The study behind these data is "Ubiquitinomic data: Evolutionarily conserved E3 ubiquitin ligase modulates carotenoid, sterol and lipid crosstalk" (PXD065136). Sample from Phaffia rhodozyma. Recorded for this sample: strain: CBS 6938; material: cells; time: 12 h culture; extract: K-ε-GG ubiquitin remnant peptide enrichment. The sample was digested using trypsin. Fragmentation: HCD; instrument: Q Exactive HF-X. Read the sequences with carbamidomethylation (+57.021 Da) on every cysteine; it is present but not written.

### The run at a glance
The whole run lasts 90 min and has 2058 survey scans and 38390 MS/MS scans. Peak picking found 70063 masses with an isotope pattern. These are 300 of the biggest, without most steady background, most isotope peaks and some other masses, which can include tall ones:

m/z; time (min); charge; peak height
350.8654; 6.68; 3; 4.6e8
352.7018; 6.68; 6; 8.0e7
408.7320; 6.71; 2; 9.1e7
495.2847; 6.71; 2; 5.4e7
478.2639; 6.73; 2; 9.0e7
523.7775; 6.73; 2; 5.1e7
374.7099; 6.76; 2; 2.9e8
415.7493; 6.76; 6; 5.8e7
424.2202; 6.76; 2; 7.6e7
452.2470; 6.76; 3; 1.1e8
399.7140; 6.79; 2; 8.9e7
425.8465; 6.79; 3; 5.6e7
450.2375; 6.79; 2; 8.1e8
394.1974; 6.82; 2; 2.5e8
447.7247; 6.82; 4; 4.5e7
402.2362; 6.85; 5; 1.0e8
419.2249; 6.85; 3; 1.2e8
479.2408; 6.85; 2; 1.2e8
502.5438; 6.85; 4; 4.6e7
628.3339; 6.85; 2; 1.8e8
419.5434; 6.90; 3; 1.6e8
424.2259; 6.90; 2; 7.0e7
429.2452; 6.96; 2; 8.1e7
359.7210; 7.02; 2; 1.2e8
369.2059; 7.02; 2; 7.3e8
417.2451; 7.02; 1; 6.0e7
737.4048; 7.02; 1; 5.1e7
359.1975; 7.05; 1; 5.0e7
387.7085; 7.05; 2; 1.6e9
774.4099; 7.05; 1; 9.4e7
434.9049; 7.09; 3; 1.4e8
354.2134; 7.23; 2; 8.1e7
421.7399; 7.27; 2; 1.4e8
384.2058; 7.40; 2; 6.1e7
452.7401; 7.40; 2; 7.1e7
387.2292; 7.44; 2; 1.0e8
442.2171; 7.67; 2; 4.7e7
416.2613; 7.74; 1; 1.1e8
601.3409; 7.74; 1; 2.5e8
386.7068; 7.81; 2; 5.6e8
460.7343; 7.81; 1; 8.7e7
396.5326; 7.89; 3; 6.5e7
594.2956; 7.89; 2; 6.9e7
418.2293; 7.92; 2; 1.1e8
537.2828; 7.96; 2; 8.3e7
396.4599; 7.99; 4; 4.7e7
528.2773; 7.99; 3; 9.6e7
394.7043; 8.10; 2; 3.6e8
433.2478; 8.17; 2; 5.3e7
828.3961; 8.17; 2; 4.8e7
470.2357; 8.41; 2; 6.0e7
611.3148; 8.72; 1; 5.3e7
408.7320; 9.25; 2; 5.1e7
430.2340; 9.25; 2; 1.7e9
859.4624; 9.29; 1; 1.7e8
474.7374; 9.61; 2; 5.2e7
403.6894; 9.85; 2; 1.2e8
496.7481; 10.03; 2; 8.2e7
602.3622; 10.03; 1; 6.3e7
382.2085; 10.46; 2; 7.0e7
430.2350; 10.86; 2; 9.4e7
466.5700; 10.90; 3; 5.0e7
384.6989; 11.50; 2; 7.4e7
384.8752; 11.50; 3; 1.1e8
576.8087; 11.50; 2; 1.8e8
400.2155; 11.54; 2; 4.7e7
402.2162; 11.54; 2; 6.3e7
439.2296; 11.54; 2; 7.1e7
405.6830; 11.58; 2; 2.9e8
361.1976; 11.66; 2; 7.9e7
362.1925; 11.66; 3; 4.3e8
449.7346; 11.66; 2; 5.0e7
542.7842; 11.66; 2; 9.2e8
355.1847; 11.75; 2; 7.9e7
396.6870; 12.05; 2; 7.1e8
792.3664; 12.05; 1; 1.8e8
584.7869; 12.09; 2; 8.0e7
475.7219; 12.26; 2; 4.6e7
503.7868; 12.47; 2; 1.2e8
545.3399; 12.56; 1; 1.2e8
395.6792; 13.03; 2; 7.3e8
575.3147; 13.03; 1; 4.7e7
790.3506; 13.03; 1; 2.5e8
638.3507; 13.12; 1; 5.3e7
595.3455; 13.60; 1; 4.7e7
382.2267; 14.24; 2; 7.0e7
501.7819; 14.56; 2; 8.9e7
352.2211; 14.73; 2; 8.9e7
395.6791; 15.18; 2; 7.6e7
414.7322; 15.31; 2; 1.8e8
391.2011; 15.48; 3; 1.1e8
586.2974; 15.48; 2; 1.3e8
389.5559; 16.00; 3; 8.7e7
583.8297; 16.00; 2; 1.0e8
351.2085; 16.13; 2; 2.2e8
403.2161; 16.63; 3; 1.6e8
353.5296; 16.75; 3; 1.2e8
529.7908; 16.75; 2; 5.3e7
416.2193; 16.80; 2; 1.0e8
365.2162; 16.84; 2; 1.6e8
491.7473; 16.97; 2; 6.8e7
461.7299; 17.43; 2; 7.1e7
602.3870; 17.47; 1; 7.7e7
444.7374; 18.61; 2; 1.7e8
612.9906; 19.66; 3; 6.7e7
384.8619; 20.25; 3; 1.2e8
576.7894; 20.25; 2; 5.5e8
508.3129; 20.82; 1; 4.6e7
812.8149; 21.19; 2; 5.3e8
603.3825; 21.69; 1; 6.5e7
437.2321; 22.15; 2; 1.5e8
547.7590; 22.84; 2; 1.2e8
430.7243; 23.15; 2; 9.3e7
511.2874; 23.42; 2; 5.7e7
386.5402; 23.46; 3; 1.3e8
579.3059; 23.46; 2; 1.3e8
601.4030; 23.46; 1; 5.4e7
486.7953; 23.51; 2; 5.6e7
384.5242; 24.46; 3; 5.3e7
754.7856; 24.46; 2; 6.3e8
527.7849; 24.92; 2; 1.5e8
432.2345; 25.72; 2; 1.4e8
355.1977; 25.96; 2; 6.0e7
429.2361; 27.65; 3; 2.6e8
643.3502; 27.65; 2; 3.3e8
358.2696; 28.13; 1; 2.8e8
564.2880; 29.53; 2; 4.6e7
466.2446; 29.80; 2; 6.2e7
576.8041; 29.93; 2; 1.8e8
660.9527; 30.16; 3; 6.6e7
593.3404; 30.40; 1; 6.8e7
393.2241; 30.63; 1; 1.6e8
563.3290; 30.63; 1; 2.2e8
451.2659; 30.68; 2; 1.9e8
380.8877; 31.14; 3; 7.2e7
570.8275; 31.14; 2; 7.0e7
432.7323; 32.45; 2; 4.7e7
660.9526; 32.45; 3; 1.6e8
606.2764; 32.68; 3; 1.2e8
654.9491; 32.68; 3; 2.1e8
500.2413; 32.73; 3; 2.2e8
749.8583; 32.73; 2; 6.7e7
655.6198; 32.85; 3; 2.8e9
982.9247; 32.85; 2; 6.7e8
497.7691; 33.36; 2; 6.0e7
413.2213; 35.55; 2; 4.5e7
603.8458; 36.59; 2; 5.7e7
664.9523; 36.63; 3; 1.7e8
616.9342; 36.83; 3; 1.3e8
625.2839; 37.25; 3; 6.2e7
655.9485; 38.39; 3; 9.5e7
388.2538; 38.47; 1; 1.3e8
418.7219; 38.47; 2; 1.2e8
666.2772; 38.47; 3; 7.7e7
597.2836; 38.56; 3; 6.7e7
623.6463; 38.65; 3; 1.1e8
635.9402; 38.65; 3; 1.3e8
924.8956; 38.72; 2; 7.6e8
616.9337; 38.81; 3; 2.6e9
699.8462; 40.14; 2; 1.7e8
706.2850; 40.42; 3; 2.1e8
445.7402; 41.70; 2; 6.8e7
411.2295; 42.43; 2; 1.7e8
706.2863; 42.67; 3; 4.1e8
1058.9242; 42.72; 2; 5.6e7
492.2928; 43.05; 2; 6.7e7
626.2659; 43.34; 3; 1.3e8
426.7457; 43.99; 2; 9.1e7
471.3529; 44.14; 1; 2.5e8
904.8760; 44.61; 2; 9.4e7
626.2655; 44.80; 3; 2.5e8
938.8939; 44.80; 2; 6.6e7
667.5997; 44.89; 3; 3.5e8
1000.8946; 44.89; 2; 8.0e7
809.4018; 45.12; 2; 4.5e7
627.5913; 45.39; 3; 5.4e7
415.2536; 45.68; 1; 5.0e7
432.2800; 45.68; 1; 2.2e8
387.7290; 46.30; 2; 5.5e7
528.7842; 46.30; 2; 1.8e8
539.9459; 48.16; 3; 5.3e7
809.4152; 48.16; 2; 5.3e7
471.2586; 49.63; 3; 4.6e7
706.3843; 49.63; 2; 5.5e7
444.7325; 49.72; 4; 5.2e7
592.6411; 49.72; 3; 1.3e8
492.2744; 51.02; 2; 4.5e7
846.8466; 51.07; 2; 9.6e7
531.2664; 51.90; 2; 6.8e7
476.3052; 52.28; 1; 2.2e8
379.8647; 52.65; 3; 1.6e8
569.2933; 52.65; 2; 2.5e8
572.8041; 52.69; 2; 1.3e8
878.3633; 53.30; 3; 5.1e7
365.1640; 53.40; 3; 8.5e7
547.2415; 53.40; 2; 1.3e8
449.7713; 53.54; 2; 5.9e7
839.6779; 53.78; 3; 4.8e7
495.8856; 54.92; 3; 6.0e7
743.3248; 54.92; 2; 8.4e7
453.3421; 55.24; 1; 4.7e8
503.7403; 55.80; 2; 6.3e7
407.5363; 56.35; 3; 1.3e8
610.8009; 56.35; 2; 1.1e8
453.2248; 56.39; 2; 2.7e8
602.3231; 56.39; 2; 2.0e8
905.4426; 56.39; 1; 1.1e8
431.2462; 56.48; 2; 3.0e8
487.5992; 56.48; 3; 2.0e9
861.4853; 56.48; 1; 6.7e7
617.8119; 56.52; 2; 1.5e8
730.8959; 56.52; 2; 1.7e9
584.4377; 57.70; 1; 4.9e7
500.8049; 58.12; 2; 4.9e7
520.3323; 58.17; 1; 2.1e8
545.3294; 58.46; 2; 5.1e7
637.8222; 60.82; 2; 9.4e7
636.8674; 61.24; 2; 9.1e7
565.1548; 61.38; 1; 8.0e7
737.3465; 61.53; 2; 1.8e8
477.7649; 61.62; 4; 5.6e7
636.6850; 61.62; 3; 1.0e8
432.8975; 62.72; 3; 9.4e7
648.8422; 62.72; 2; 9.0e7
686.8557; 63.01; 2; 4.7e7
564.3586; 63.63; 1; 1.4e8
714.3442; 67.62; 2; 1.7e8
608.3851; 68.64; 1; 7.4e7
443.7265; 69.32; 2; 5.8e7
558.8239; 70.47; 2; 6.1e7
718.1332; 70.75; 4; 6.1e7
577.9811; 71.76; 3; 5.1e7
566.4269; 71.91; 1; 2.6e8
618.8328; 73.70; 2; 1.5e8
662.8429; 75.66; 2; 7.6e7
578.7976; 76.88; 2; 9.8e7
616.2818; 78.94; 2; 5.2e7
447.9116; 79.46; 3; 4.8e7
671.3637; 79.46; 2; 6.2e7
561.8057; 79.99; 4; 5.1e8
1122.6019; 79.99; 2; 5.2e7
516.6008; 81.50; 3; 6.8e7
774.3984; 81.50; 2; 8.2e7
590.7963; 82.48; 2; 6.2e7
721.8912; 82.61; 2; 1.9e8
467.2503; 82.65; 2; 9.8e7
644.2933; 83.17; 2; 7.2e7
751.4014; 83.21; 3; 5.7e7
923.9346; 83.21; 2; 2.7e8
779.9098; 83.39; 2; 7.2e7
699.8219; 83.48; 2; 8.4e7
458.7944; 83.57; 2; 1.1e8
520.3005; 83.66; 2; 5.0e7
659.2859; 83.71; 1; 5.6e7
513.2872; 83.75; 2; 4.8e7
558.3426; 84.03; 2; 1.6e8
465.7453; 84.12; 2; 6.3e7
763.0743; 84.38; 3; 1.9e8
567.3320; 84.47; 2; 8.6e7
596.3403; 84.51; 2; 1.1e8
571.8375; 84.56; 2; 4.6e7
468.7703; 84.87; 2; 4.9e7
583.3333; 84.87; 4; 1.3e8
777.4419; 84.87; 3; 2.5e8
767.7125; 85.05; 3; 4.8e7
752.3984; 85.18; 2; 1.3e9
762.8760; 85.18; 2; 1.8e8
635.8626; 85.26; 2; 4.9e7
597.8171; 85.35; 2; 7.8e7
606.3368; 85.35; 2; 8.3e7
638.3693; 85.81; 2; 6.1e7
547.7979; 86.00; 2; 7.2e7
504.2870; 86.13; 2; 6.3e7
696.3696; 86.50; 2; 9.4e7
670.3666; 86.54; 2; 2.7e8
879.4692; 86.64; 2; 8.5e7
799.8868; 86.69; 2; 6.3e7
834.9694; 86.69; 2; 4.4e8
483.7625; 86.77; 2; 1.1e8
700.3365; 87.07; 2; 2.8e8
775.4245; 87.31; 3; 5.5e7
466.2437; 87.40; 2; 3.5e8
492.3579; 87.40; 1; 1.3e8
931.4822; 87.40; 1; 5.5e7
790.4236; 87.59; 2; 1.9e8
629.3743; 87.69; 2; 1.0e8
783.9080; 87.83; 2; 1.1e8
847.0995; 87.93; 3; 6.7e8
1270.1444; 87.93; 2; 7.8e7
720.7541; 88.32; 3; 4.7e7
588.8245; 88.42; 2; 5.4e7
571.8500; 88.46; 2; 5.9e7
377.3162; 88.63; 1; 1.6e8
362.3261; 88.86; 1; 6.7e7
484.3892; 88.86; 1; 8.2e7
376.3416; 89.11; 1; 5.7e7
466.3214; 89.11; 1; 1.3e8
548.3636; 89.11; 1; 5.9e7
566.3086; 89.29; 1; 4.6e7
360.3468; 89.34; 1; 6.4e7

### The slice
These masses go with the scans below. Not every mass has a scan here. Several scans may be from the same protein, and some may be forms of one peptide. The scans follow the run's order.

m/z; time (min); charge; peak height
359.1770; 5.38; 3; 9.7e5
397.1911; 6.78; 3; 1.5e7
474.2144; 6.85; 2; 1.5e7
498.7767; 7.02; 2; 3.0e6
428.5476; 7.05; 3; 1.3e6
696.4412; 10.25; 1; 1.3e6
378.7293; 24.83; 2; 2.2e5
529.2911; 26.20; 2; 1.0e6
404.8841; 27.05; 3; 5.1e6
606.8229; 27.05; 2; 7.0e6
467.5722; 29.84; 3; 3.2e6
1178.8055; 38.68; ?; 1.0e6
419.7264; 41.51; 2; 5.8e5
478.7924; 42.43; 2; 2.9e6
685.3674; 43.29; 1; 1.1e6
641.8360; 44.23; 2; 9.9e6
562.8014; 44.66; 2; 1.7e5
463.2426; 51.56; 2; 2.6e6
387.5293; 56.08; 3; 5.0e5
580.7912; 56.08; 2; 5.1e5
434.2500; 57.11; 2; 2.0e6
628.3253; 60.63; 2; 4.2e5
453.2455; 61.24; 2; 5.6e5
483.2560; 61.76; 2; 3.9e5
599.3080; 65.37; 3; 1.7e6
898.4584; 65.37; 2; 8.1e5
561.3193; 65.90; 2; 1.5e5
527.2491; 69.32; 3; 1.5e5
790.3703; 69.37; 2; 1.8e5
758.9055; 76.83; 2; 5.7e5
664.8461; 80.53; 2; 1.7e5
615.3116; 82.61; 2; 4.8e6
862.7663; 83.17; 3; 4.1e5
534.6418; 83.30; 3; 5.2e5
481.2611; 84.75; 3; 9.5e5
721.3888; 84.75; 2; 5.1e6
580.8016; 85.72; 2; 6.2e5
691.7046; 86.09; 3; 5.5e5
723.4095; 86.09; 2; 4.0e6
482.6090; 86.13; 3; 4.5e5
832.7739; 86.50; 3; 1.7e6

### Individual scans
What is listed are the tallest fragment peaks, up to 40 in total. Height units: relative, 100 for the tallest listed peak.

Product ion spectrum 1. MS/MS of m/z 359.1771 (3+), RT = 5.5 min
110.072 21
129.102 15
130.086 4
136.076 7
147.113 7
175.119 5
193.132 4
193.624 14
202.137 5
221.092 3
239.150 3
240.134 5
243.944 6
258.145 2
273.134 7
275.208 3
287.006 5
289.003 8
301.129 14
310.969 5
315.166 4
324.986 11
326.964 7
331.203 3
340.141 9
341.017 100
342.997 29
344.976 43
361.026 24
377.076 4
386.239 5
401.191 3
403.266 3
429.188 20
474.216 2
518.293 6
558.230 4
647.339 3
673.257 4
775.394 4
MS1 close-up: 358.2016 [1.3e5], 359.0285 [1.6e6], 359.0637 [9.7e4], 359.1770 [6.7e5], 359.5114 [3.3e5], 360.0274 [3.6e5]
Best hit: HYGAEDQKK (confidence 0.99)
Source protein: Translation elongation factor EF-1 gamma (A0A0F7SRQ0, Phaffia rhodozyma)
Annotated peaks:
ion	m/z
y1	147.113
y2	275.208
y3	403.266
y3²⁺	202.137
y4	518.293
y5	647.339
y7	775.394
b2	301.129
b4	429.188
b5	558.230
b6	673.257
y1-H2O	129.102
y1-NH3	130.086
y3-NH3	386.239
y3-NH3²⁺	193.624
y5-H2O²⁺	315.166
b3-H2O	340.141
a2	273.134
a4	401.191
immonium H	110.072
immonium Y	136.076

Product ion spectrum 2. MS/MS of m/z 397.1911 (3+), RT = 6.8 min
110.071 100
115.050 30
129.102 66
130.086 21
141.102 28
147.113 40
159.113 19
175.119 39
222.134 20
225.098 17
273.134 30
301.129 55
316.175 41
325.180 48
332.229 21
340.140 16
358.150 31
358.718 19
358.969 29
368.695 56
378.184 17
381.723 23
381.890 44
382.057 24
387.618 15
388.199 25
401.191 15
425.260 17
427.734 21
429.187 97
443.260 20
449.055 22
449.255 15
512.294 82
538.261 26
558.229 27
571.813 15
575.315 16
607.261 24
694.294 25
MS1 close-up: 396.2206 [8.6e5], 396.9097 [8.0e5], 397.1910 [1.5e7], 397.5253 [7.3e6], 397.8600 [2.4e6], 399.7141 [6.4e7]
Against scan 1, the neutral mass is about 114.04 Da heavier. The peaks in common include scan 1's b2, b4, b5 and y1.
Best hit: HYGAEDQK[+114.0429]K (confidence 0.99)
Source protein: Translation elongation factor EF-1 gamma (A0A0F7SRQ0, Phaffia rhodozyma)
Annotated peaks:
ion	m/z
y1	147.113
b2	301.129
b3	358.150
b4	429.187
b5	558.229
y1-H2O	129.102
y1-NH3	130.086
b3-H2O	340.140
a2	273.134
a4	401.191
immonium H	110.071

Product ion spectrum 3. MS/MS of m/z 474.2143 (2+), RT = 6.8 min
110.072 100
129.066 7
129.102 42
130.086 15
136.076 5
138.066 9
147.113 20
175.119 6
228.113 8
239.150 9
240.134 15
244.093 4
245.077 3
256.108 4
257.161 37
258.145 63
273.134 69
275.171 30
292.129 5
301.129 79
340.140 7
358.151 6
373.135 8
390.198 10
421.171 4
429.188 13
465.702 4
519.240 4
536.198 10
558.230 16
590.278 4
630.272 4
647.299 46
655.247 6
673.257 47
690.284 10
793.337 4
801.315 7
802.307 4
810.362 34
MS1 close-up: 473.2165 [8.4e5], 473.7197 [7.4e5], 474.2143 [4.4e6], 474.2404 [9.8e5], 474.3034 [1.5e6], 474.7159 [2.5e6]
Against scan 1, the neutral mass is about 128.10 Da lighter. Recurring here: that scan's b2, b4, b5, b6 and y1. Shifted by that mass: scan 1's y3 to 275.171 (y2 here), y4 to 390.198 (y3 here), y5 to 519.240 (y4 here), y7 to 647.299 (y6 here).
Best hit: HYGAEDQK (confidence 0.99)
Source protein: Translation elongation factor EF-1 gamma (A0A0F7SRQ0, Phaffia rhodozyma)
Annotated peaks:
ion	m/z
y1	147.113
y2	275.171
y3	390.198
y4	519.240
y5	590.278
y6	647.299
y7	810.362
b2	301.129
b3	358.151
b4	429.188
b5	558.230
b6	673.257
b7	801.315
y1-H2O	129.102
y1-NH3	130.086
y2-H2O	257.161
y2-NH3	258.145
y6-NH3	630.272
y7-NH3	793.337
b3-H2O	340.140
b6-H2O	655.247
a2	273.134
prec-NH3²⁺	465.702
internal-GA	129.066
internal-DQ	244.093
internal-ED	245.077
internal-YGA	292.129
internal-EDQ	373.135
internal-YGAE	421.171
immonium H	110.072
immonium Y	136.076

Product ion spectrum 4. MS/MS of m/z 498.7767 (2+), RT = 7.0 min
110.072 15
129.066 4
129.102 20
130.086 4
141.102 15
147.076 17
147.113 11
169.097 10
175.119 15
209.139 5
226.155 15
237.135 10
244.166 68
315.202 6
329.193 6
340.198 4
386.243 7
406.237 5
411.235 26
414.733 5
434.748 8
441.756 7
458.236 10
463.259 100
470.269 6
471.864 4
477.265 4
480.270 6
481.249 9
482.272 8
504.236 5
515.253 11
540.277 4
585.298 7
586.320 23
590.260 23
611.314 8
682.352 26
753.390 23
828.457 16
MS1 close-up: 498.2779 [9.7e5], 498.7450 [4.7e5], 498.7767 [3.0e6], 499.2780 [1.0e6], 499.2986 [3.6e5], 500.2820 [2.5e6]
Best hit: APK[+114.0429]AEAAPK (confidence 0.99)
Source protein: Translation elongation factor EF-1 gamma (A0A0F7SRQ0, Phaffia rhodozyma)
Annotated peaks:
ion	m/z
y1	147.113
y2	244.166
y3	315.202
y4	386.243
y6	586.320
y7	828.457
y7²⁺	414.733
y8²⁺	463.259
b2	169.097
b3	411.235
b4	482.272
b5	611.314
b6	682.352
b7	753.390
y1-H2O	129.102
y1-NH3	130.086
y2-H2O	226.155
a2	141.102
internal-PK[+114.0429]	340.198
internal-PK[+114.0429]AE	540.277

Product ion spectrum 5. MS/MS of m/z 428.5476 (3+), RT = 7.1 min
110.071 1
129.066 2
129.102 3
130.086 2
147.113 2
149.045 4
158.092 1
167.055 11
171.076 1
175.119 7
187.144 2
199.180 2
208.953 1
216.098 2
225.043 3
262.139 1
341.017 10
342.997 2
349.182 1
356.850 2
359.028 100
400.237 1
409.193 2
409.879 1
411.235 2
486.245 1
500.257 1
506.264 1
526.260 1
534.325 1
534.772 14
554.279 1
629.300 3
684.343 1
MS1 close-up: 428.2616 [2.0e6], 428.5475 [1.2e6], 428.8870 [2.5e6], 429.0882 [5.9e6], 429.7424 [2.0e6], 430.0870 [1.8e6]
Best hit: TNPMRPTHSSR (confidence 0.99)
Source protein: Sterol 3-beta-glucosyltransferase (A0A0F7SSY8, Phaffia rhodozyma)
Annotated peaks:
ion	m/z
y1	175.119
y3	349.182
y4	486.245
y6	684.343
y9²⁺	534.772
y9³⁺	356.850
b2	216.098
y1-NH3	158.092
y9-NH3²⁺	526.260
immonium H	110.071

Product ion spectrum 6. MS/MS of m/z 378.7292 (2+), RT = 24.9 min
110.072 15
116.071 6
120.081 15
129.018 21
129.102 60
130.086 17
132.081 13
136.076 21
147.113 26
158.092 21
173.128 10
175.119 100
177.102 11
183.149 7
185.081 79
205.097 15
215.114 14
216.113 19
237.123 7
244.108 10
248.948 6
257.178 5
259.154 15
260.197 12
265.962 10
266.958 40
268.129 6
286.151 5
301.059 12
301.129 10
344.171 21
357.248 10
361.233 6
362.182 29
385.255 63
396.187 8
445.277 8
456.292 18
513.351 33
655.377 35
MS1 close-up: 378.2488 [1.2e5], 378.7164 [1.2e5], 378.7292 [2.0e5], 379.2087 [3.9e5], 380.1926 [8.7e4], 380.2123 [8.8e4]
Best hit: no reliable match

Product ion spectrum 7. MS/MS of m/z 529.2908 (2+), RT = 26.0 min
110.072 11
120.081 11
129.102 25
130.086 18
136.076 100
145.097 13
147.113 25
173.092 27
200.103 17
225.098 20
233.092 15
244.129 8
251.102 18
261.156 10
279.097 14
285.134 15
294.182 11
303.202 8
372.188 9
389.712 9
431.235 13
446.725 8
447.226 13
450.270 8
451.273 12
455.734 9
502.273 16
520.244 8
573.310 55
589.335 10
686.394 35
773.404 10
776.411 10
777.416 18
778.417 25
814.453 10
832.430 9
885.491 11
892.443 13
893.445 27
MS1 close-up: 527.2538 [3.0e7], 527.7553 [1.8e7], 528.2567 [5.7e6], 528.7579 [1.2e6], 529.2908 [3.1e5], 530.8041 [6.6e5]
Best hit: TAAQIAAAANR (confidence 0.99)
Source protein: Sister chromatid cohesion complex Cohesin, subunit RAD21/SCC1 (A0A0F7SMQ4, Phaffia rhodozyma)
Annotated peaks:
ion	m/z
y4	431.235
y5	502.273
y6	573.310
y7	686.394
y8	814.453
y9	885.491
b2	173.092
b3	244.129
b4	372.188
a2	145.097

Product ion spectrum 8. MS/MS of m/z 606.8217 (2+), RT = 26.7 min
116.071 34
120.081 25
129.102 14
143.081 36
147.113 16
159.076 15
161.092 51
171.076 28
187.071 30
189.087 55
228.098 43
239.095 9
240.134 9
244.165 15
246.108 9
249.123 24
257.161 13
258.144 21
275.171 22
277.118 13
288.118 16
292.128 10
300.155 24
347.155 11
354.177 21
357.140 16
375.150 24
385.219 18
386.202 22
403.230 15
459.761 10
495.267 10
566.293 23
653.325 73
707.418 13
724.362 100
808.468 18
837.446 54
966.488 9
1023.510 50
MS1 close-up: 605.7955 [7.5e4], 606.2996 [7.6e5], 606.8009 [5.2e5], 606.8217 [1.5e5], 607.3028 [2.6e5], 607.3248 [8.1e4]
Best hit: FEQTVINHPK (confidence 0.90)
Source protein: Translation elongation factor EF-1 gamma (A0A0F7SRQ0, Phaffia rhodozyma)
Annotated peaks:
ion	m/z
y1	147.113
y2	244.165
y4	495.267
y6	707.418
y7	808.468
b2	277.118
y1-H2O	129.102
y8-H2O²⁺	459.761
a2	249.123
immonium F	120.081
Another precursor seems to contribute: STGELASYQQK, charge 2, m/z 606.30; its peaks: b2 189.087, b3 246.108, y2 275.171, b4 375.150, y3 403.230, y4 566.293, y5 653.325, y6 724.362, y7 837.446, y8 966.488, y9 1023.510

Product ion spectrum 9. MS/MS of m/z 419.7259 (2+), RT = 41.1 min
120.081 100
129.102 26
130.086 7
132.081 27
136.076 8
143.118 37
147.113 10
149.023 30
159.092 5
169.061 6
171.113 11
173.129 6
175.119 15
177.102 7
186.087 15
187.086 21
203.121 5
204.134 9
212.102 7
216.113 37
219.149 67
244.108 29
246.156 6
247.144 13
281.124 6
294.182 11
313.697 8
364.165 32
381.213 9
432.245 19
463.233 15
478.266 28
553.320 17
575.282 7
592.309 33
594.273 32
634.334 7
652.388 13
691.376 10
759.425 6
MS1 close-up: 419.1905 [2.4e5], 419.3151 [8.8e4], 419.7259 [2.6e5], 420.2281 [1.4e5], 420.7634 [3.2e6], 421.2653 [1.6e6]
Best hit: FVNPSFK (confidence 0.99)
Source protein: Translation elongation factor EF-1 gamma (A0A0F7SRQ0, Phaffia rhodozyma)
Annotated peaks:
ion	m/z
y1	147.113
y2	294.182
y3	381.213
y4	478.266
y5	592.309
y6	691.376
b2	247.144
y1-H2O	129.102
y1-NH3	130.086
y5-NH3	575.282
a2	219.149
immonium F	120.081

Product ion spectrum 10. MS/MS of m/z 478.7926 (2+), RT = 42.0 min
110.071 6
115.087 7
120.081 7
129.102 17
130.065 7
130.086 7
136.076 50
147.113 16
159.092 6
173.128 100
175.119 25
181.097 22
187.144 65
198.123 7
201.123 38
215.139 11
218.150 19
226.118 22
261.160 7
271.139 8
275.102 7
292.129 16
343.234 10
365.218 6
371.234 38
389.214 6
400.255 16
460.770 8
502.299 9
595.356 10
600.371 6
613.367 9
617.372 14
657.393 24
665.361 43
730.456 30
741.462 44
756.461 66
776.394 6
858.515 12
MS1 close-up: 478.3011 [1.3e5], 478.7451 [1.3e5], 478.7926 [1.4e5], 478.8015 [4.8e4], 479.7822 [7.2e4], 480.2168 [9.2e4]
Best hit: TVVGSIGPVK (confidence 0.99)
Source protein: Uncharacterized protein (A0A0F7SQ46, Phaffia rhodozyma)
Annotated peaks:
ion	m/z
y1	147.113
y3	343.234
y4	400.255
y6	600.371
y7	657.393
y8	756.461
b2	201.123
y1-H2O	129.102
y1-NH3	130.086
a2	173.128

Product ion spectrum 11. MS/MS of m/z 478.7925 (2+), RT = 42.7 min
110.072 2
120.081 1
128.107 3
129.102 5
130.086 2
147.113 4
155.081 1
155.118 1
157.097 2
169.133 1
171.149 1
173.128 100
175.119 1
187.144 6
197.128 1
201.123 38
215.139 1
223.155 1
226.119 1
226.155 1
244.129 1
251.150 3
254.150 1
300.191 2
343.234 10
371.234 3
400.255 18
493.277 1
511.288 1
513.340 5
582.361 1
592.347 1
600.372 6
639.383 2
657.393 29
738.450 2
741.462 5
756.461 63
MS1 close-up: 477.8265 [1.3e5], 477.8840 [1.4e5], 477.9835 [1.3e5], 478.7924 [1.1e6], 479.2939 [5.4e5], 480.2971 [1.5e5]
The same precursor as scan 10. Shared peaks include scan 10's b2, y1, y3, y4, y6, y7 and y8.
Best hit: TVVGSIGPVK (confidence 0.99)
Source protein: Uncharacterized protein (A0A0F7SQ46, Phaffia rhodozyma)
Annotated peaks:
ion	m/z
y1	147.113
y3	343.234
y4	400.255
y5	513.340
y6	600.372
y7	657.393
y8	756.461
b2	201.123
b3	300.191
y1-H2O	129.102
y1-NH3	130.086
y6-H2O	582.361
y7-H2O	639.383
y8-H2O	738.450
a2	173.128
internal-GP	155.081
internal-VG	157.097
internal-PV-CO	169.133
internal-PV	197.128
internal-VGS-H2O	226.119
internal-VGS	244.129
internal-GPV	254.150

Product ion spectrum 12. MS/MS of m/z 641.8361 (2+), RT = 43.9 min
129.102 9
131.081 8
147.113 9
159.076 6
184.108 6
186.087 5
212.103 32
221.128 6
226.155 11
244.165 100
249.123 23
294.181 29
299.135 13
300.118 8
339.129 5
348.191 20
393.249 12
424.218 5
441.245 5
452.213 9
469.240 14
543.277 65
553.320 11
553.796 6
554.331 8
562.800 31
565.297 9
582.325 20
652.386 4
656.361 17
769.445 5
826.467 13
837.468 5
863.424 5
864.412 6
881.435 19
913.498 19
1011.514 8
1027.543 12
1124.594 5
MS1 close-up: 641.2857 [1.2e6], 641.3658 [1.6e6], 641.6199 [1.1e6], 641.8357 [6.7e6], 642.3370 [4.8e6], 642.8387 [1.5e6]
Best hit: SAPNSGLIPSDPK (confidence 0.99)
Source protein: Translation elongation factor EF-1 gamma (A0A0F7SRQ0, Phaffia rhodozyma)
Annotated peaks:
ion	m/z
y1	147.113
y2	244.165
y5	543.277
y6	656.361
y7	769.445
y8	826.467
y9	913.498
y10	1027.543
y11	1124.594
y11²⁺	562.800
b2	159.076
y1-H2O	129.102
y2-H2O	226.155
y11-H2O²⁺	553.796
a2	131.081
internal-PN-CO	184.108
internal-PN	212.103
internal-PNS	299.135
internal-PSD	300.118
internal-PNSGL	469.240
internal-PNSGLI	582.325

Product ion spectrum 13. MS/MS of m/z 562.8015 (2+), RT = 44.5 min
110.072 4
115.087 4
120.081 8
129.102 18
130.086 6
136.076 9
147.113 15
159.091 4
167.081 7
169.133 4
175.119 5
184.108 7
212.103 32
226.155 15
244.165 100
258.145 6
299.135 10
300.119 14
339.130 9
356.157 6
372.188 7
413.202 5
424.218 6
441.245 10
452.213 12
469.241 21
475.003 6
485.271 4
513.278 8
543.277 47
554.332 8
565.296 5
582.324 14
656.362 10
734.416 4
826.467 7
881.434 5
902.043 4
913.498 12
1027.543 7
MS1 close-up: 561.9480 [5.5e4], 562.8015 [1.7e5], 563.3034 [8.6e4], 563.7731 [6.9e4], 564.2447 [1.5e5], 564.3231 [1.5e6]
Compared with scan 12, this peptide measures about 158.07 Da lighter. Recurring here: that scan's y1, y2, y5, y6, y8, y9 and y10.
Best hit: PNSGLIPSDPK (confidence 0.99)
Source protein: Translation elongation factor EF-1 gamma (A0A0F7SRQ0, Phaffia rhodozyma)
Annotated peaks:
ion	m/z
y1	147.113
y2	244.165
y5	543.277
y6	656.362
y8	826.467
y9	913.498
y10	1027.543
b2	212.103
b3	299.135
b4	356.157
b5	469.241
b6	582.324
b9	881.434
y1-H2O	129.102
y1-NH3	130.086
y2-H2O	226.155
b4-NH3	339.130
b5-NH3	452.213
b6-NH3	565.296
a2	184.108
a5	441.245
a6	554.332
internal-SGL	258.145
internal-PSD	300.119
internal-NSGL	372.188
internal-IPSD	413.202

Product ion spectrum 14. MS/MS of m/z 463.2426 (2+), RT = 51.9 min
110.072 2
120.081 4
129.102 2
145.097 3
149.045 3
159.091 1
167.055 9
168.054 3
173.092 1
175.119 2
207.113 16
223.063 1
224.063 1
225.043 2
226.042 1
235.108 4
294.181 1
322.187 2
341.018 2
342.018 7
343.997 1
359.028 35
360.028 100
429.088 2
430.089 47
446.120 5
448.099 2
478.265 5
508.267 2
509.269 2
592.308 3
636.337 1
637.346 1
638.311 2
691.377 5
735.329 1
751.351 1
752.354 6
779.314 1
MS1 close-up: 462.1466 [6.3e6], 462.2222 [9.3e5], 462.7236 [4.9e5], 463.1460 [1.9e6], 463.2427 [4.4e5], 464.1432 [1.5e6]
Relative to scan 9, this peptide measures about 87.03 Da heavier. The peaks in common include scan 9's y2, y4, y5 and y6.
Best hit: SFVNPSFK (confidence 0.75); alternatively something unlisted (confidence 0.25)
Source protein: Translation elongation factor EF-1 gamma (A0A0F7SRQ0, Phaffia rhodozyma), if the peptide is right
Annotated peaks:
ion	m/z
y2	294.181
y4	478.265
y5	592.308
y6	691.377
b2	235.108
y1-H2O	129.102
a2	207.113
immonium F	120.081

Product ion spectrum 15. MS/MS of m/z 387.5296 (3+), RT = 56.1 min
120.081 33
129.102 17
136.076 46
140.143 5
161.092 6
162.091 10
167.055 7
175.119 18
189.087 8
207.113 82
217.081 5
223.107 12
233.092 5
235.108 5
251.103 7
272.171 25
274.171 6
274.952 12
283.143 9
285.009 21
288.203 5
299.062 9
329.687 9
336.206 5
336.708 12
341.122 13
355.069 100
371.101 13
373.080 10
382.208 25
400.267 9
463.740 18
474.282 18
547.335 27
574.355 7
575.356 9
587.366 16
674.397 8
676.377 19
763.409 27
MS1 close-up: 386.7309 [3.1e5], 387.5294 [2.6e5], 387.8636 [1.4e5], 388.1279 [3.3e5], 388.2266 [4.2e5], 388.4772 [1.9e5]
Best hit: SFYSEFKPR (confidence 0.99)
Source protein: Translocon-associated complex TRAP, alpha subunit (A0A0F7SPK9, Phaffia rhodozyma)
Annotated peaks:
ion	m/z
y1	175.119
y2	272.171
y3	400.267
y4	547.335
y4²⁺	274.171
y5	676.377
y6	763.409
y6²⁺	382.208
y7²⁺	463.740
b2	235.108
y5-H2O²⁺	329.687
a2	207.113
internal-SE-CO	189.087
internal-SE	217.081
internal-YS-CO	223.107
internal-YS-H2O	233.092
internal-YS	251.103
immonium F	120.081
immonium Y	136.076

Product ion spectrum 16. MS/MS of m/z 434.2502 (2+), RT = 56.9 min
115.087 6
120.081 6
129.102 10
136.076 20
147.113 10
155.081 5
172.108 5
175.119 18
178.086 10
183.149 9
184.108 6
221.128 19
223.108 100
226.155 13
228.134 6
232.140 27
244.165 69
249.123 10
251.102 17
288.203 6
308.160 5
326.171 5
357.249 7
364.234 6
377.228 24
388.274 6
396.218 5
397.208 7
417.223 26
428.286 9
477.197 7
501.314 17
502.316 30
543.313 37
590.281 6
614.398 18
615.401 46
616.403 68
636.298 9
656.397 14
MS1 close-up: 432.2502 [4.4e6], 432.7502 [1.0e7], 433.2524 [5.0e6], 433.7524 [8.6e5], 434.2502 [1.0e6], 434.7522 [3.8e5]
Best hit: NPLDALPK (confidence 0.99)
Source protein: Translation elongation factor EF-1 gamma (A0A0F7SRQ0, Phaffia rhodozyma)
Annotated peaks:
ion	m/z
y1	147.113
y2	244.165
y3	357.249
y4	428.286
y5	543.313
y6	656.397
y7²⁺	377.228
y1-H2O	129.102
y2-H2O	226.155
b3-NH3	308.160
a2	184.108
internal-PLD	326.171
internal-PLDA	397.208

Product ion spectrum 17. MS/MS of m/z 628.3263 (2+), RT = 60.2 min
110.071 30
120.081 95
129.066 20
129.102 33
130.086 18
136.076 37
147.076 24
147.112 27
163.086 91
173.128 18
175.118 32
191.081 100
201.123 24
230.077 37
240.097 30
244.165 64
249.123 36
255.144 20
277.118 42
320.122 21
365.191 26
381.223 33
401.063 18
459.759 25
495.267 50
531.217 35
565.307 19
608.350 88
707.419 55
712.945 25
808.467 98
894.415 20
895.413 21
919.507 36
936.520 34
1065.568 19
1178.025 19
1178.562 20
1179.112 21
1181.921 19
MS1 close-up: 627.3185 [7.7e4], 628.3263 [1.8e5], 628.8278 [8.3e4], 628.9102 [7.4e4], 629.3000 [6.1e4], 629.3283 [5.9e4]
Compared with scan 8, the neutral mass is about 43.01 Da heavier. Recurring here: scan 8's y1, y2, y4, y6 and y7. Shifted by that mass: scan 8's b2 to 320.122.
Best hit: [+43.0058]-FEQTVINHPK (confidence 0.90)
Source protein: Translation elongation factor EF-1 gamma (A0A0F7SRQ0, Phaffia rhodozyma)
Annotated peaks:
ion	m/z
y1	147.112
y2	244.165
y3	381.223
y4	495.267
y5	608.350
y6	707.419
y7	808.467
y8	936.520
y9	1065.568
b1	191.081
b2	320.122
y1-H2O	129.102
y1-NH3	130.086
y8-H2O²⁺	459.759
b4-H2O	531.217
a1	163.086
internal-TV-CO	173.128
internal-TV	201.123
internal-INH	365.191
immonium H	110.071
immonium F	120.081

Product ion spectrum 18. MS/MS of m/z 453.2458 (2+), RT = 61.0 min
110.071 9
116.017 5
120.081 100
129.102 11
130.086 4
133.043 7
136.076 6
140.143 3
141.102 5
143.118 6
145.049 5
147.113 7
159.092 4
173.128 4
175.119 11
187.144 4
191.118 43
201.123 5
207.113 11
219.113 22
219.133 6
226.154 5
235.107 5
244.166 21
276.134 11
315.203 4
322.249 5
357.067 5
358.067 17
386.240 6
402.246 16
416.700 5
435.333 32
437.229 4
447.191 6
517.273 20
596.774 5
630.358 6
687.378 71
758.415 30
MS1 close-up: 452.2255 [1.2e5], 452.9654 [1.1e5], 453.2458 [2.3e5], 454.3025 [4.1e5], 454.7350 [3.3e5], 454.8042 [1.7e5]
Best hit: FAGLDLNR (confidence 0.99)
Source protein: Translation elongation factor EF-1 gamma (A0A0F7SRQ0, Phaffia rhodozyma)
Annotated peaks:
ion	m/z
y1	175.119
y3	402.246
y4	517.273
y5	630.358
y6	687.378
y7	758.415
b2	219.113
b3	276.134
a2	191.118
immonium F	120.081

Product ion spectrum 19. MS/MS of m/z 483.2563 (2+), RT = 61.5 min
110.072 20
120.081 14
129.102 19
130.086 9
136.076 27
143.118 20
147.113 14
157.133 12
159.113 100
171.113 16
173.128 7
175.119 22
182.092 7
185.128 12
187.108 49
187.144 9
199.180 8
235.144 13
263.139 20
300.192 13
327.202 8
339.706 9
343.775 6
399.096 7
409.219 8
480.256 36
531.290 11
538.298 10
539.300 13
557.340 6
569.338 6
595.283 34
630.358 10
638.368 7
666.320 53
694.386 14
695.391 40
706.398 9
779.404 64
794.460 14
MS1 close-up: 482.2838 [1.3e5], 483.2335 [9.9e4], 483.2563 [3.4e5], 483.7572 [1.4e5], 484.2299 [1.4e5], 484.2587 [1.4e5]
Best hit: SVLADAFSR (confidence 0.99)
Source protein: Translation elongation factor EF-1 gamma (A0A0F7SRQ0, Phaffia rhodozyma)
Annotated peaks:
ion	m/z
y1	175.119
y3	409.219
y4	480.256
y5	595.283
y6	666.320
y7	779.404
b2	187.108
b3	300.192
a2	159.113
internal-LA-CO	157.133
internal-LA	185.128
immonium F	120.081

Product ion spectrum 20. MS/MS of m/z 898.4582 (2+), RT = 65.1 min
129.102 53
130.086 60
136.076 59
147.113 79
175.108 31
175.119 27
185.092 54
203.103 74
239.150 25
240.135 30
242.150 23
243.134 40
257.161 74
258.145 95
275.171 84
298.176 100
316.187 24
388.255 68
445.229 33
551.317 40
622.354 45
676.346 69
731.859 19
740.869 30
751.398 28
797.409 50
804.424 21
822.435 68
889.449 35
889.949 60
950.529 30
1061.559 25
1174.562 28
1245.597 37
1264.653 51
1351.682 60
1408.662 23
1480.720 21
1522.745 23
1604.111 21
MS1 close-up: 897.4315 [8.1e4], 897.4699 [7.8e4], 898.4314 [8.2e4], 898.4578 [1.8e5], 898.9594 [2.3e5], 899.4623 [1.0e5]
Best hit: TTLESGEQKAEAYLQK (confidence 0.99)
Source protein: Translation elongation factor EF-1 gamma (A0A0F7SRQ0, Phaffia rhodozyma)
Annotated peaks:
ion	m/z
y1	147.113
y2	275.171
y3	388.255
y4	551.317
y5	622.354
y6	751.398
y7	822.435
y8	950.529
y11	1264.653
y12	1351.682
y12²⁺	676.346
y13	1480.720
y13²⁺	740.869
y14²⁺	797.409
b2	203.103
b3	316.187
b4	445.229
b11	1174.562
b12	1245.597
b13	1408.662
y1-H2O	129.102
y1-NH3	130.086
y2-H2O	257.161
y2-NH3	258.145
y7-H2O	804.424
y9-NH3	1061.559
y13-H2O²⁺	731.859
b2-H2O	185.092
b3-H2O	298.176
a2	175.108
prec-H2O²⁺	889.449
prec-NH3²⁺	889.949
internal-LQ	242.150
internal-LE	243.134
immonium Y	136.076

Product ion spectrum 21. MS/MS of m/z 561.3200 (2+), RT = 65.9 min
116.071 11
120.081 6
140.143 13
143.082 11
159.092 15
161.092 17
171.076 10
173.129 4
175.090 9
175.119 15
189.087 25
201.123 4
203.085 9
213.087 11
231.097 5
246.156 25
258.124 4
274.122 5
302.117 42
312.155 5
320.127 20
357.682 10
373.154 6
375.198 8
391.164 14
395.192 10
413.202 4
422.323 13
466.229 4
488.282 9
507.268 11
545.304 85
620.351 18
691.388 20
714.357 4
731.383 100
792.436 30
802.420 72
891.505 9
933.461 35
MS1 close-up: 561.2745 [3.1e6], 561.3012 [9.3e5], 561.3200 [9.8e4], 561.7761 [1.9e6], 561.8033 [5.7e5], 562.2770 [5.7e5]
Best hit: IAFTGSVITGR (confidence 0.60); alternatively something unlisted (confidence 0.40)
Source protein: Nad-aldehyde dehydrogenase (A0A0F7SIW8, Phaffia rhodozyma), if the peptide is right
Annotated peaks:
ion	m/z
y1	175.119
immonium F	120.081
Another precursor seems to contribute: ETVTALNAFR, charge 2, m/z 561.30; its peaks: b2 231.097, y4 507.268, y5 620.351, y6 691.388, y7 792.436, y8 891.505

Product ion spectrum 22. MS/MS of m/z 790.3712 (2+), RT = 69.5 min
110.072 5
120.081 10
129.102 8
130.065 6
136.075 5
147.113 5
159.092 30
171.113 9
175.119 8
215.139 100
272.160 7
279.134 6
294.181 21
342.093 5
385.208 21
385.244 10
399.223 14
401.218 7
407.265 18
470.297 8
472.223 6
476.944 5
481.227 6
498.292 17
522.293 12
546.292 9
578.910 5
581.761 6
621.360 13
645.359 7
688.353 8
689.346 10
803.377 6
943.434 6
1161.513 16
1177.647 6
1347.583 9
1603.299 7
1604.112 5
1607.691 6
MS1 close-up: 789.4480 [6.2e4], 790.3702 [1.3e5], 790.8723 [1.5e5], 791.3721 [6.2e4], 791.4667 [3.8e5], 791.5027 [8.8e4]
Best hit: SVHHNIDGTMSWPV (confidence 0.90)
Source protein: Nad-aldehyde dehydrogenase (A0A0F7SIW8, Phaffia rhodozyma)
Annotated peaks:
ion	m/z
y2	215.139
y3	401.218
b6	688.353
b7	803.377
b9²⁺	481.227
b9-H2O	943.434
b9-H2O²⁺	472.223
b11-H2O	1161.513
b12-H2O	1347.583
immonium H	110.072
immonium W	159.092

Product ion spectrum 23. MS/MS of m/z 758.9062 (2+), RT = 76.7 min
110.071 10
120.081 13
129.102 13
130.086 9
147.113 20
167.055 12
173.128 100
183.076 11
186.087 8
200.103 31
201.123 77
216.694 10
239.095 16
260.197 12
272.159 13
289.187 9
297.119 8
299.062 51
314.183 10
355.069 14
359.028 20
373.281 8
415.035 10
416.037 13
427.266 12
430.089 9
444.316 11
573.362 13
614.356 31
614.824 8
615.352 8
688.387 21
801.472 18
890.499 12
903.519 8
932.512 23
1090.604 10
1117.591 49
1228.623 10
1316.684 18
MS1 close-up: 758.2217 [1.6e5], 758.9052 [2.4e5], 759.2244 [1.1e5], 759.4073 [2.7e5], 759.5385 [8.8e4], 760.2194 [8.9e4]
Best hit: TVAQGQMLDEALIK (confidence 0.99)
Source protein: Adenylate kinase (A0A0F7STK4, Phaffia rhodozyma)
Annotated peaks:
ion	m/z
y1	147.113
y2	260.197
y3	373.281
y4	444.316
y5	573.362
y6	688.387
y7	801.472
y8	932.512
y10	1117.591
y12	1316.684
b2	201.123
b3	272.159
y1-H2O	129.102
y1-NH3	130.086
y11-NH3	1228.623
a2	173.128
internal-QG	186.087
internal-AQ	200.103

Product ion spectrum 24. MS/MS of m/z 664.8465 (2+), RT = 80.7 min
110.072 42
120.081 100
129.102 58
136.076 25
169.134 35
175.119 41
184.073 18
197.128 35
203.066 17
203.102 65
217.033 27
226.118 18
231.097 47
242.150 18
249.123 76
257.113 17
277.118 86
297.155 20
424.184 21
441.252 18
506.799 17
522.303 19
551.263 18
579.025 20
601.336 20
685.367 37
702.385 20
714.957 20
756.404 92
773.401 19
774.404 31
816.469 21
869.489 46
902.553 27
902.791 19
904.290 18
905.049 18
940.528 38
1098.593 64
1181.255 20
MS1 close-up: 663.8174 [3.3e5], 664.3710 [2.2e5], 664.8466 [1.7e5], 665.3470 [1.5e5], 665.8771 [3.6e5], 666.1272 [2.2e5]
Best hit: TEGTAIAYYLAR (confidence 0.99)
Source protein: Translation elongation factor EF-1 gamma (A0A0F7SRQ0, Phaffia rhodozyma)
Annotated peaks:
ion	m/z
y1	175.119
y4	522.303
y5	685.367
y6	756.404
y7	869.489
y8	940.528
y10	1098.593
b2	231.097
a2	203.102
immonium Y	136.076

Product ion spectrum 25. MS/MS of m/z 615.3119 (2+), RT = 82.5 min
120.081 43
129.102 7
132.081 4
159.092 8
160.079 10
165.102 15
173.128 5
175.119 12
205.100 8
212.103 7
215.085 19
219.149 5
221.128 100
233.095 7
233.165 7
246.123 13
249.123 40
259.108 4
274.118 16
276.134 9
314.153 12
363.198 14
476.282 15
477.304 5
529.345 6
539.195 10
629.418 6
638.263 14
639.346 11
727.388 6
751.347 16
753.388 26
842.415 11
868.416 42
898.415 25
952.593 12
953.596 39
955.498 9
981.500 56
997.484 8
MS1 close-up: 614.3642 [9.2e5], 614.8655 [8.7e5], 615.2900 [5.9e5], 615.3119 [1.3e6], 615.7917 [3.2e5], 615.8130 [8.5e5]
Best hit: TFLDNYLSTR (confidence 0.99)
Source protein: Translation elongation factor EF-1 gamma (A0A0F7SRQ0, Phaffia rhodozyma)
Annotated peaks:
ion	m/z
y1	175.119
y3	363.198
y4	476.282
y5	639.346
y6	753.388
y7	868.416
y8	981.500
b2	249.123
a2	221.128
immonium F	120.081

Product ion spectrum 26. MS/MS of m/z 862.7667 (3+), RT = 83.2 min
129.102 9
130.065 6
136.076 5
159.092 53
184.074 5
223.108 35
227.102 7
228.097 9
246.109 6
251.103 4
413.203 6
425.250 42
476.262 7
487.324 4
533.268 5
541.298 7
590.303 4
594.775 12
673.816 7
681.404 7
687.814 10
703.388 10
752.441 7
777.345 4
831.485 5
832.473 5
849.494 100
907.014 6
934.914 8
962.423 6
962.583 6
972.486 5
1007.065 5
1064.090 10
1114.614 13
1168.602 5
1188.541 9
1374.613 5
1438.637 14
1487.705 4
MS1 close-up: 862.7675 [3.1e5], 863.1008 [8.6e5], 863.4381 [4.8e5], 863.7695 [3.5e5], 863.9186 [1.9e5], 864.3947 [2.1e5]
Best hit: SYPESVKPYEEEWIPAGHLNLK (confidence 0.90)
Source protein: Translocon-associated complex TRAP, alpha subunit (A0A0F7SPK9, Phaffia rhodozyma)
Annotated peaks:
ion	m/z
y4	487.324
y6	681.404
y7	752.441
y8	849.494
y8²⁺	425.250
y9	962.583
y20²⁺	1168.602
b2	251.103
b12	1438.637
y1-H2O	129.102
y8-NH3	832.473
a2	223.108
internal-PE	227.102
internal-PESV	413.203
internal-PAGHL	476.262
internal-PESVK	541.298
internal-PAGHLN	590.303
immonium Y	136.076
immonium W	159.092

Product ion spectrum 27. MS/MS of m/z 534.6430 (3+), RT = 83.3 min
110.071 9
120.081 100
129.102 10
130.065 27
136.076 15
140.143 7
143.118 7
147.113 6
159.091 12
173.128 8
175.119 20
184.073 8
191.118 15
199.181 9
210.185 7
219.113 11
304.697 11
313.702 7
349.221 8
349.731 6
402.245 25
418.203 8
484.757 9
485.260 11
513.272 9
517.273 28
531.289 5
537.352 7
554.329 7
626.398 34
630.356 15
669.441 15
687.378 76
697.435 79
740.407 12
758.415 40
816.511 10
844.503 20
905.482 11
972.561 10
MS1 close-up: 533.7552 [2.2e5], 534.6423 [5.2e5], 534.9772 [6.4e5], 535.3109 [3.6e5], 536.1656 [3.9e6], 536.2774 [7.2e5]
Against scan 18, the neutral mass is about 696.43 Da heavier. Recurring here: scan 18's y1, y3, y4, y5, y6 and y7. Moved by the same mass: scan 18's b3 to 972.561 (b10 here).
Best hit: RILATAAFAGLDLNR (confidence 0.99)
Source protein: Translation elongation factor EF-1 gamma (A0A0F7SRQ0, Phaffia rhodozyma)
Annotated peaks:
ion	m/z
y1	175.119
y3	402.245
y4	517.273
y5	630.356
y6	687.378
y7	758.415
y8	905.482
b6	626.398
b6²⁺	313.702
b7	697.435
b7²⁺	349.221
b8	844.503
b10	972.561
y7-H2O	740.407
b5-H2O	537.352
b6-H2O²⁺	304.697
a7	669.441
a8	816.511
internal-AF-CO	191.118
internal-AF	219.113
immonium F	120.081

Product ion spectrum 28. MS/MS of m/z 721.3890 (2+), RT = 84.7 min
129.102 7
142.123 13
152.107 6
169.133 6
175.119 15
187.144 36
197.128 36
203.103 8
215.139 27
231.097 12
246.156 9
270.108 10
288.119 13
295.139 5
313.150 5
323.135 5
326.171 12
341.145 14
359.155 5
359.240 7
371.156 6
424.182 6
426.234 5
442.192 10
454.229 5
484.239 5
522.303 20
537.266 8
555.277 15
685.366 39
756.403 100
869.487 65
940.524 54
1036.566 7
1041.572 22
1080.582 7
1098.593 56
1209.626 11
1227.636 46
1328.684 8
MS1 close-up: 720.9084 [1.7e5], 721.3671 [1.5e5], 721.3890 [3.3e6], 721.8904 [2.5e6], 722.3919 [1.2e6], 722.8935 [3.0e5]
Compared with scan 24, the neutral mass is about 113.09 Da heavier. The peaks in common include scan 24's y1, y4, y5, y6, y7, y8 and y10.
Best hit: LTEGTAIAYYLAR (confidence 0.99)
Source protein: Translation elongation factor EF-1 gamma (A0A0F7SRQ0, Phaffia rhodozyma)
Annotated peaks:
ion	m/z
y1	175.119
y2	246.156
y3	359.240
y4	522.303
y5	685.366
y6	756.403
y7	869.487
y8	940.524
y9	1041.572
y10	1098.593
y11	1227.636
y12	1328.684
b2	215.139
y10-H2O	1080.582
y11-H2O	1209.626
b2-H2O	197.128
b3-H2O	326.171
b5-H2O	484.239
b6-H2O	555.277
a2	187.144
internal-TE-CO	203.103
internal-TE	231.097
internal-TEG-H2O	270.108
internal-TEG	288.119
internal-EGTA	359.155

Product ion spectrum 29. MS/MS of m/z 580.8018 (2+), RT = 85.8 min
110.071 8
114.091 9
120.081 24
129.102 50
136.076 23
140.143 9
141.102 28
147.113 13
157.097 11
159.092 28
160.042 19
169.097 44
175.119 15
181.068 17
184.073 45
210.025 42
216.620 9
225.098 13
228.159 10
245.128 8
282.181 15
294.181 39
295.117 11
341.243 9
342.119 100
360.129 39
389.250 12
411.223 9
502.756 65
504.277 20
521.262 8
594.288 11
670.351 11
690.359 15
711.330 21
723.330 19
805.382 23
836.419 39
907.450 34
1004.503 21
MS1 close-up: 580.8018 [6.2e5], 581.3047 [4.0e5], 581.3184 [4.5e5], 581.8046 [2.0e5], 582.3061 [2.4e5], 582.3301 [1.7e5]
Best hit: [+43.0058]-IPALEQGDFK (confidence 0.90)
Source protein: Translation elongation factor EF-1 gamma (A0A0F7SRQ0, Phaffia rhodozyma)
Annotated peaks:
ion	m/z
y1	147.113
y2	294.181
y5	594.288
y6	723.330
y7	836.419
y8	907.450
y9	1004.503
y9²⁺	502.756
b1	157.097
a1	129.102
internal-PAL	282.181
internal-PALE	411.223
immonium F	120.081

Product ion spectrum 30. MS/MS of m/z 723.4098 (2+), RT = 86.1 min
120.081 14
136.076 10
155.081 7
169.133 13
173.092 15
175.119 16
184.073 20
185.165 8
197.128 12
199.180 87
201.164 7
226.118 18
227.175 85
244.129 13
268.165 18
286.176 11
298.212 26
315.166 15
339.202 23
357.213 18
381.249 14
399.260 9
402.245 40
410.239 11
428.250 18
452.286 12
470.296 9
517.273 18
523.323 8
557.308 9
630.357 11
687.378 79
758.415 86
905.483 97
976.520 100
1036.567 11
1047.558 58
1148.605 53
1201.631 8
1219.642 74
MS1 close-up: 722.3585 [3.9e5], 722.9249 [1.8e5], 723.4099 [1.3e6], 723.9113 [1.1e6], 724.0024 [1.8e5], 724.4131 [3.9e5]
Compared with scan 27, the neutral mass is about 156.10 Da lighter. The peaks in common include that scan's y1, y3, y4, y5, y6, y7 and y8. Moved by the same mass: scan 27's b6 to 470.296 (b5 here).
Best hit: ILATAAFAGLDLNR (confidence 0.99)
Source protein: Translation elongation factor EF-1 gamma (A0A0F7SRQ0, Phaffia rhodozyma)
Annotated peaks:
ion	m/z
y1	175.119
y3	402.245
y4	517.273
y5	630.357
y6	687.378
y7	758.415
y8	905.483
y9	976.520
y10	1047.558
y11	1148.605
y12	1219.642
b2	227.175
b3	298.212
b4	399.260
b5	470.296
y12-H2O	1201.631
b4-H2O	381.249
b5-H2O	452.286
b6-H2O	523.323
a2	199.180
internal-AT-H2O	155.081
internal-AT	173.092
internal-ATA-H2O	226.118
internal-ATA	244.129
internal-LAT-H2O	268.165
internal-LAT	286.176
internal-ATAA	315.166
internal-LATA	357.213
immonium F	120.081

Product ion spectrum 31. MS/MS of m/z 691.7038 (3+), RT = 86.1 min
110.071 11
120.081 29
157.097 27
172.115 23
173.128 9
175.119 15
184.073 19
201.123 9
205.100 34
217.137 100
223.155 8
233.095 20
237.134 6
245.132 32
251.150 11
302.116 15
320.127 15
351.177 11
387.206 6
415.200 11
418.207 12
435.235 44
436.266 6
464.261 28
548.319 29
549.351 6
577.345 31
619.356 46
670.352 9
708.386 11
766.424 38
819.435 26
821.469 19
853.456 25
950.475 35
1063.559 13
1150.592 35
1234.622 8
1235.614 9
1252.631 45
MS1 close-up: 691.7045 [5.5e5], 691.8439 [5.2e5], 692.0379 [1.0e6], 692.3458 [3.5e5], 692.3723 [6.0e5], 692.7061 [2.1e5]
Best hit: MILNVHIPSNTSFALPYR (confidence 0.99)
Source protein: Uncharacterized protein (A0A0F7SQ46, Phaffia rhodozyma)
Annotated peaks:
ion	m/z
y1	175.119
y3	435.235
y4	548.319
y5	619.356
y6	766.424
y7	853.456
y11	1252.631
b2	245.132
b6	708.386
b7	821.469
y3-NH3	418.207
y11-H2O	1234.622
y11-NH3	1235.614
a2	217.137
internal-HI-CO	223.155
internal-VH	237.134
internal-HI	251.150
internal-NVH	351.177
internal-LNVH	464.261
immonium H	110.071
immonium F	120.081

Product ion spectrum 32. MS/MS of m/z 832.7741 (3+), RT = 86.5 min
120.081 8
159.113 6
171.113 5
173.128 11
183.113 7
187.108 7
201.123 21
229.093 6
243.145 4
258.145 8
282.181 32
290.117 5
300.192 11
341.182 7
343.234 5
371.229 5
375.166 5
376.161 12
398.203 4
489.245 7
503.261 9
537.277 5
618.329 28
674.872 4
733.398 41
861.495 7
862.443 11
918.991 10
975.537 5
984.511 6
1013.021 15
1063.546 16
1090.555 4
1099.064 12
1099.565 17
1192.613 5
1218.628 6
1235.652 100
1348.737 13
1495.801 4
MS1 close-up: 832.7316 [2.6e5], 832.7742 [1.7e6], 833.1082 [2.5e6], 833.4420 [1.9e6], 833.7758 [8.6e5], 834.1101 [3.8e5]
Best hit: ISVATGMINNFIPYNKPVFQSR (confidence 0.99)
Source protein: Translation elongation factor EF-1 gamma (A0A0F7SRQ0, Phaffia rhodozyma)
Annotated peaks:
ion	m/z
y4	537.277
y6	733.398
y7	861.495
y8	975.537
y10	1235.652
y10²⁺	618.329
y11	1348.737
y11²⁺	674.872
y12	1495.801
y14²⁺	862.443
y15²⁺	918.991
y16²⁺	984.511
y17²⁺	1013.021
y18²⁺	1063.546
y19²⁺	1099.064
b2	201.123
b3	300.192
b4	371.229
y10-NH3	1218.628
y19-NH3²⁺	1090.555
b2-H2O	183.113
b3-H2O	282.181
a2	173.128
a4	343.234
internal-SV-CO	159.113
internal-VA	171.113
internal-SV	187.108
internal-NN	229.093
internal-NK	243.145
internal-SVA	258.145
internal-TGM	290.117
internal-PYN	375.166
internal-NNF	376.161
internal-INNF	489.245
internal-PYNK	503.261
immonium F	120.081
y19²⁺ iso1	1099.565

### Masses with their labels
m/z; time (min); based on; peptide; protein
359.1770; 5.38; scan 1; HYGAEDQKK; Translation elongation factor EF-1 gamma (A0A0F7SRQ0)
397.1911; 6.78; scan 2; HYGAEDQK[+114.0429]K; Translation elongation factor EF-1 gamma (A0A0F7SRQ0)
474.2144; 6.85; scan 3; HYGAEDQK; Translation elongation factor EF-1 gamma (A0A0F7SRQ0)
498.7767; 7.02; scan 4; APK[+114.0429]AEAAPK; Translation elongation factor EF-1 gamma (A0A0F7SRQ0)
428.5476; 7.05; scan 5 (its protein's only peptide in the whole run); TNPMRPTHSSR; Sterol 3-beta-glucosyltransferase (A0A0F7SSY8) (rests on one peptide)
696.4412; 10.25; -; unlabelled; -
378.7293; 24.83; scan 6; unlabelled; -
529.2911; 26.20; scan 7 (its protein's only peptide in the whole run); TAAQIAAAANR; Sister chromatid cohesion complex Cohesin, subunit RAD21/SCC1 (A0A0F7SMQ4) (rests on one peptide)
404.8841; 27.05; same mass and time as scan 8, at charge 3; FEQTVINHPK; Translation elongation factor EF-1 gamma (A0A0F7SRQ0)
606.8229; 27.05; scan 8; FEQTVINHPK; Translation elongation factor EF-1 gamma (A0A0F7SRQ0)
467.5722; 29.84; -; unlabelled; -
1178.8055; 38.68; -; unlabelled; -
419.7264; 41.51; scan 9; FVNPSFK; Translation elongation factor EF-1 gamma (A0A0F7SRQ0)
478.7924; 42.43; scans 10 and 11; TVVGSIGPVK; Uncharacterized protein (A0A0F7SQ46)
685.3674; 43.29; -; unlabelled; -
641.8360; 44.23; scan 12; SAPNSGLIPSDPK; Translation elongation factor EF-1 gamma (A0A0F7SRQ0)
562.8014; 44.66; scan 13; PNSGLIPSDPK; Translation elongation factor EF-1 gamma (A0A0F7SRQ0)
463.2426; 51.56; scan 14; SFVNPSFK (uncertain); Translation elongation factor EF-1 gamma (A0A0F7SRQ0), if the peptide is right
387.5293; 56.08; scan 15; SFYSEFKPR; Translocon-associated complex TRAP, alpha subunit (A0A0F7SPK9)
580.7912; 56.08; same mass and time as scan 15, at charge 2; SFYSEFKPR; Translocon-associated complex TRAP, alpha subunit (A0A0F7SPK9)
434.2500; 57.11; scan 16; NPLDALPK; Translation elongation factor EF-1 gamma (A0A0F7SRQ0)
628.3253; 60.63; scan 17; [+43.0058]-FEQTVINHPK; Translation elongation factor EF-1 gamma (A0A0F7SRQ0)
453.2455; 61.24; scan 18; FAGLDLNR; Translation elongation factor EF-1 gamma (A0A0F7SRQ0)
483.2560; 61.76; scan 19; SVLADAFSR; Translation elongation factor EF-1 gamma (A0A0F7SRQ0)
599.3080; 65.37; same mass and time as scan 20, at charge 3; TTLESGEQKAEAYLQK; Translation elongation factor EF-1 gamma (A0A0F7SRQ0)
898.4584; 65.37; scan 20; TTLESGEQKAEAYLQK; Translation elongation factor EF-1 gamma (A0A0F7SRQ0)
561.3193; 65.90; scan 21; IAFTGSVITGR (uncertain); Nad-aldehyde dehydrogenase (A0A0F7SIW8), if the peptide is right
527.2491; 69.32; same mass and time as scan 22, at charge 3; SVHHNIDGTMSWPV; Nad-aldehyde dehydrogenase (A0A0F7SIW8)
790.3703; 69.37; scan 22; SVHHNIDGTMSWPV; Nad-aldehyde dehydrogenase (A0A0F7SIW8)
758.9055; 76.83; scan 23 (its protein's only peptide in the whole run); TVAQGQMLDEALIK; Adenylate kinase (A0A0F7STK4) (rests on one peptide)
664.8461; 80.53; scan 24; TEGTAIAYYLAR; Translation elongation factor EF-1 gamma (A0A0F7SRQ0)
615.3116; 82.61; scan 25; TFLDNYLSTR; Translation elongation factor EF-1 gamma (A0A0F7SRQ0)
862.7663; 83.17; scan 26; SYPESVKPYEEEWIPAGHLNLK; Translocon-associated complex TRAP, alpha subunit (A0A0F7SPK9)
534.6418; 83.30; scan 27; RILATAAFAGLDLNR; Translation elongation factor EF-1 gamma (A0A0F7SRQ0)
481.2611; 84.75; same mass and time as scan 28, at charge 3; LTEGTAIAYYLAR; Translation elongation factor EF-1 gamma (A0A0F7SRQ0)
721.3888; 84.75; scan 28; LTEGTAIAYYLAR; Translation elongation factor EF-1 gamma (A0A0F7SRQ0)
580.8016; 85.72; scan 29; [+43.0058]-IPALEQGDFK; Translation elongation factor EF-1 gamma (A0A0F7SRQ0)
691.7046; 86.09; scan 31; MILNVHIPSNTSFALPYR; Uncharacterized protein (A0A0F7SQ46)
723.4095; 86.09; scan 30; ILATAAFAGLDLNR; Translation elongation factor EF-1 gamma (A0A0F7SRQ0)
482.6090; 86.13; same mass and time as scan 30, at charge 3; ILATAAFAGLDLNR; Translation elongation factor EF-1 gamma (A0A0F7SRQ0)
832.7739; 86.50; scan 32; ISVATGMINNFIPYNKPVFQSR; Translation elongation factor EF-1 gamma (A0A0F7SRQ0)

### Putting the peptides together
- Scans 1, 2, 3, 4, 8, 9, 12, 13, 16, 17, 18, 19, 20, 24, 25, 27, 28, 29, 30 and 32: 18 peptides of Translation elongation factor EF-1 gamma (A0A0F7SRQ0, Phaffia rhodozyma). These scans cover residues 9-15, 18-48, 54-89, 109-130, 139-148, 165-182, 189-198, 229-237 and 260-267 of its 415 residues. Scan 14 may belong here too.
- Scans 10, 11 and 31: 2 peptides of Uncharacterized protein (A0A0F7SQ46, Phaffia rhodozyma). These scans cover residues 1-18 and 250-259 of its 384 residues.
- Scans 15 and 26: 2 peptides of Translocon-associated complex TRAP, alpha subunit (A0A0F7SPK9, Phaffia rhodozyma). These scans cover residues 84-92 and 184-205 of its 253 residues.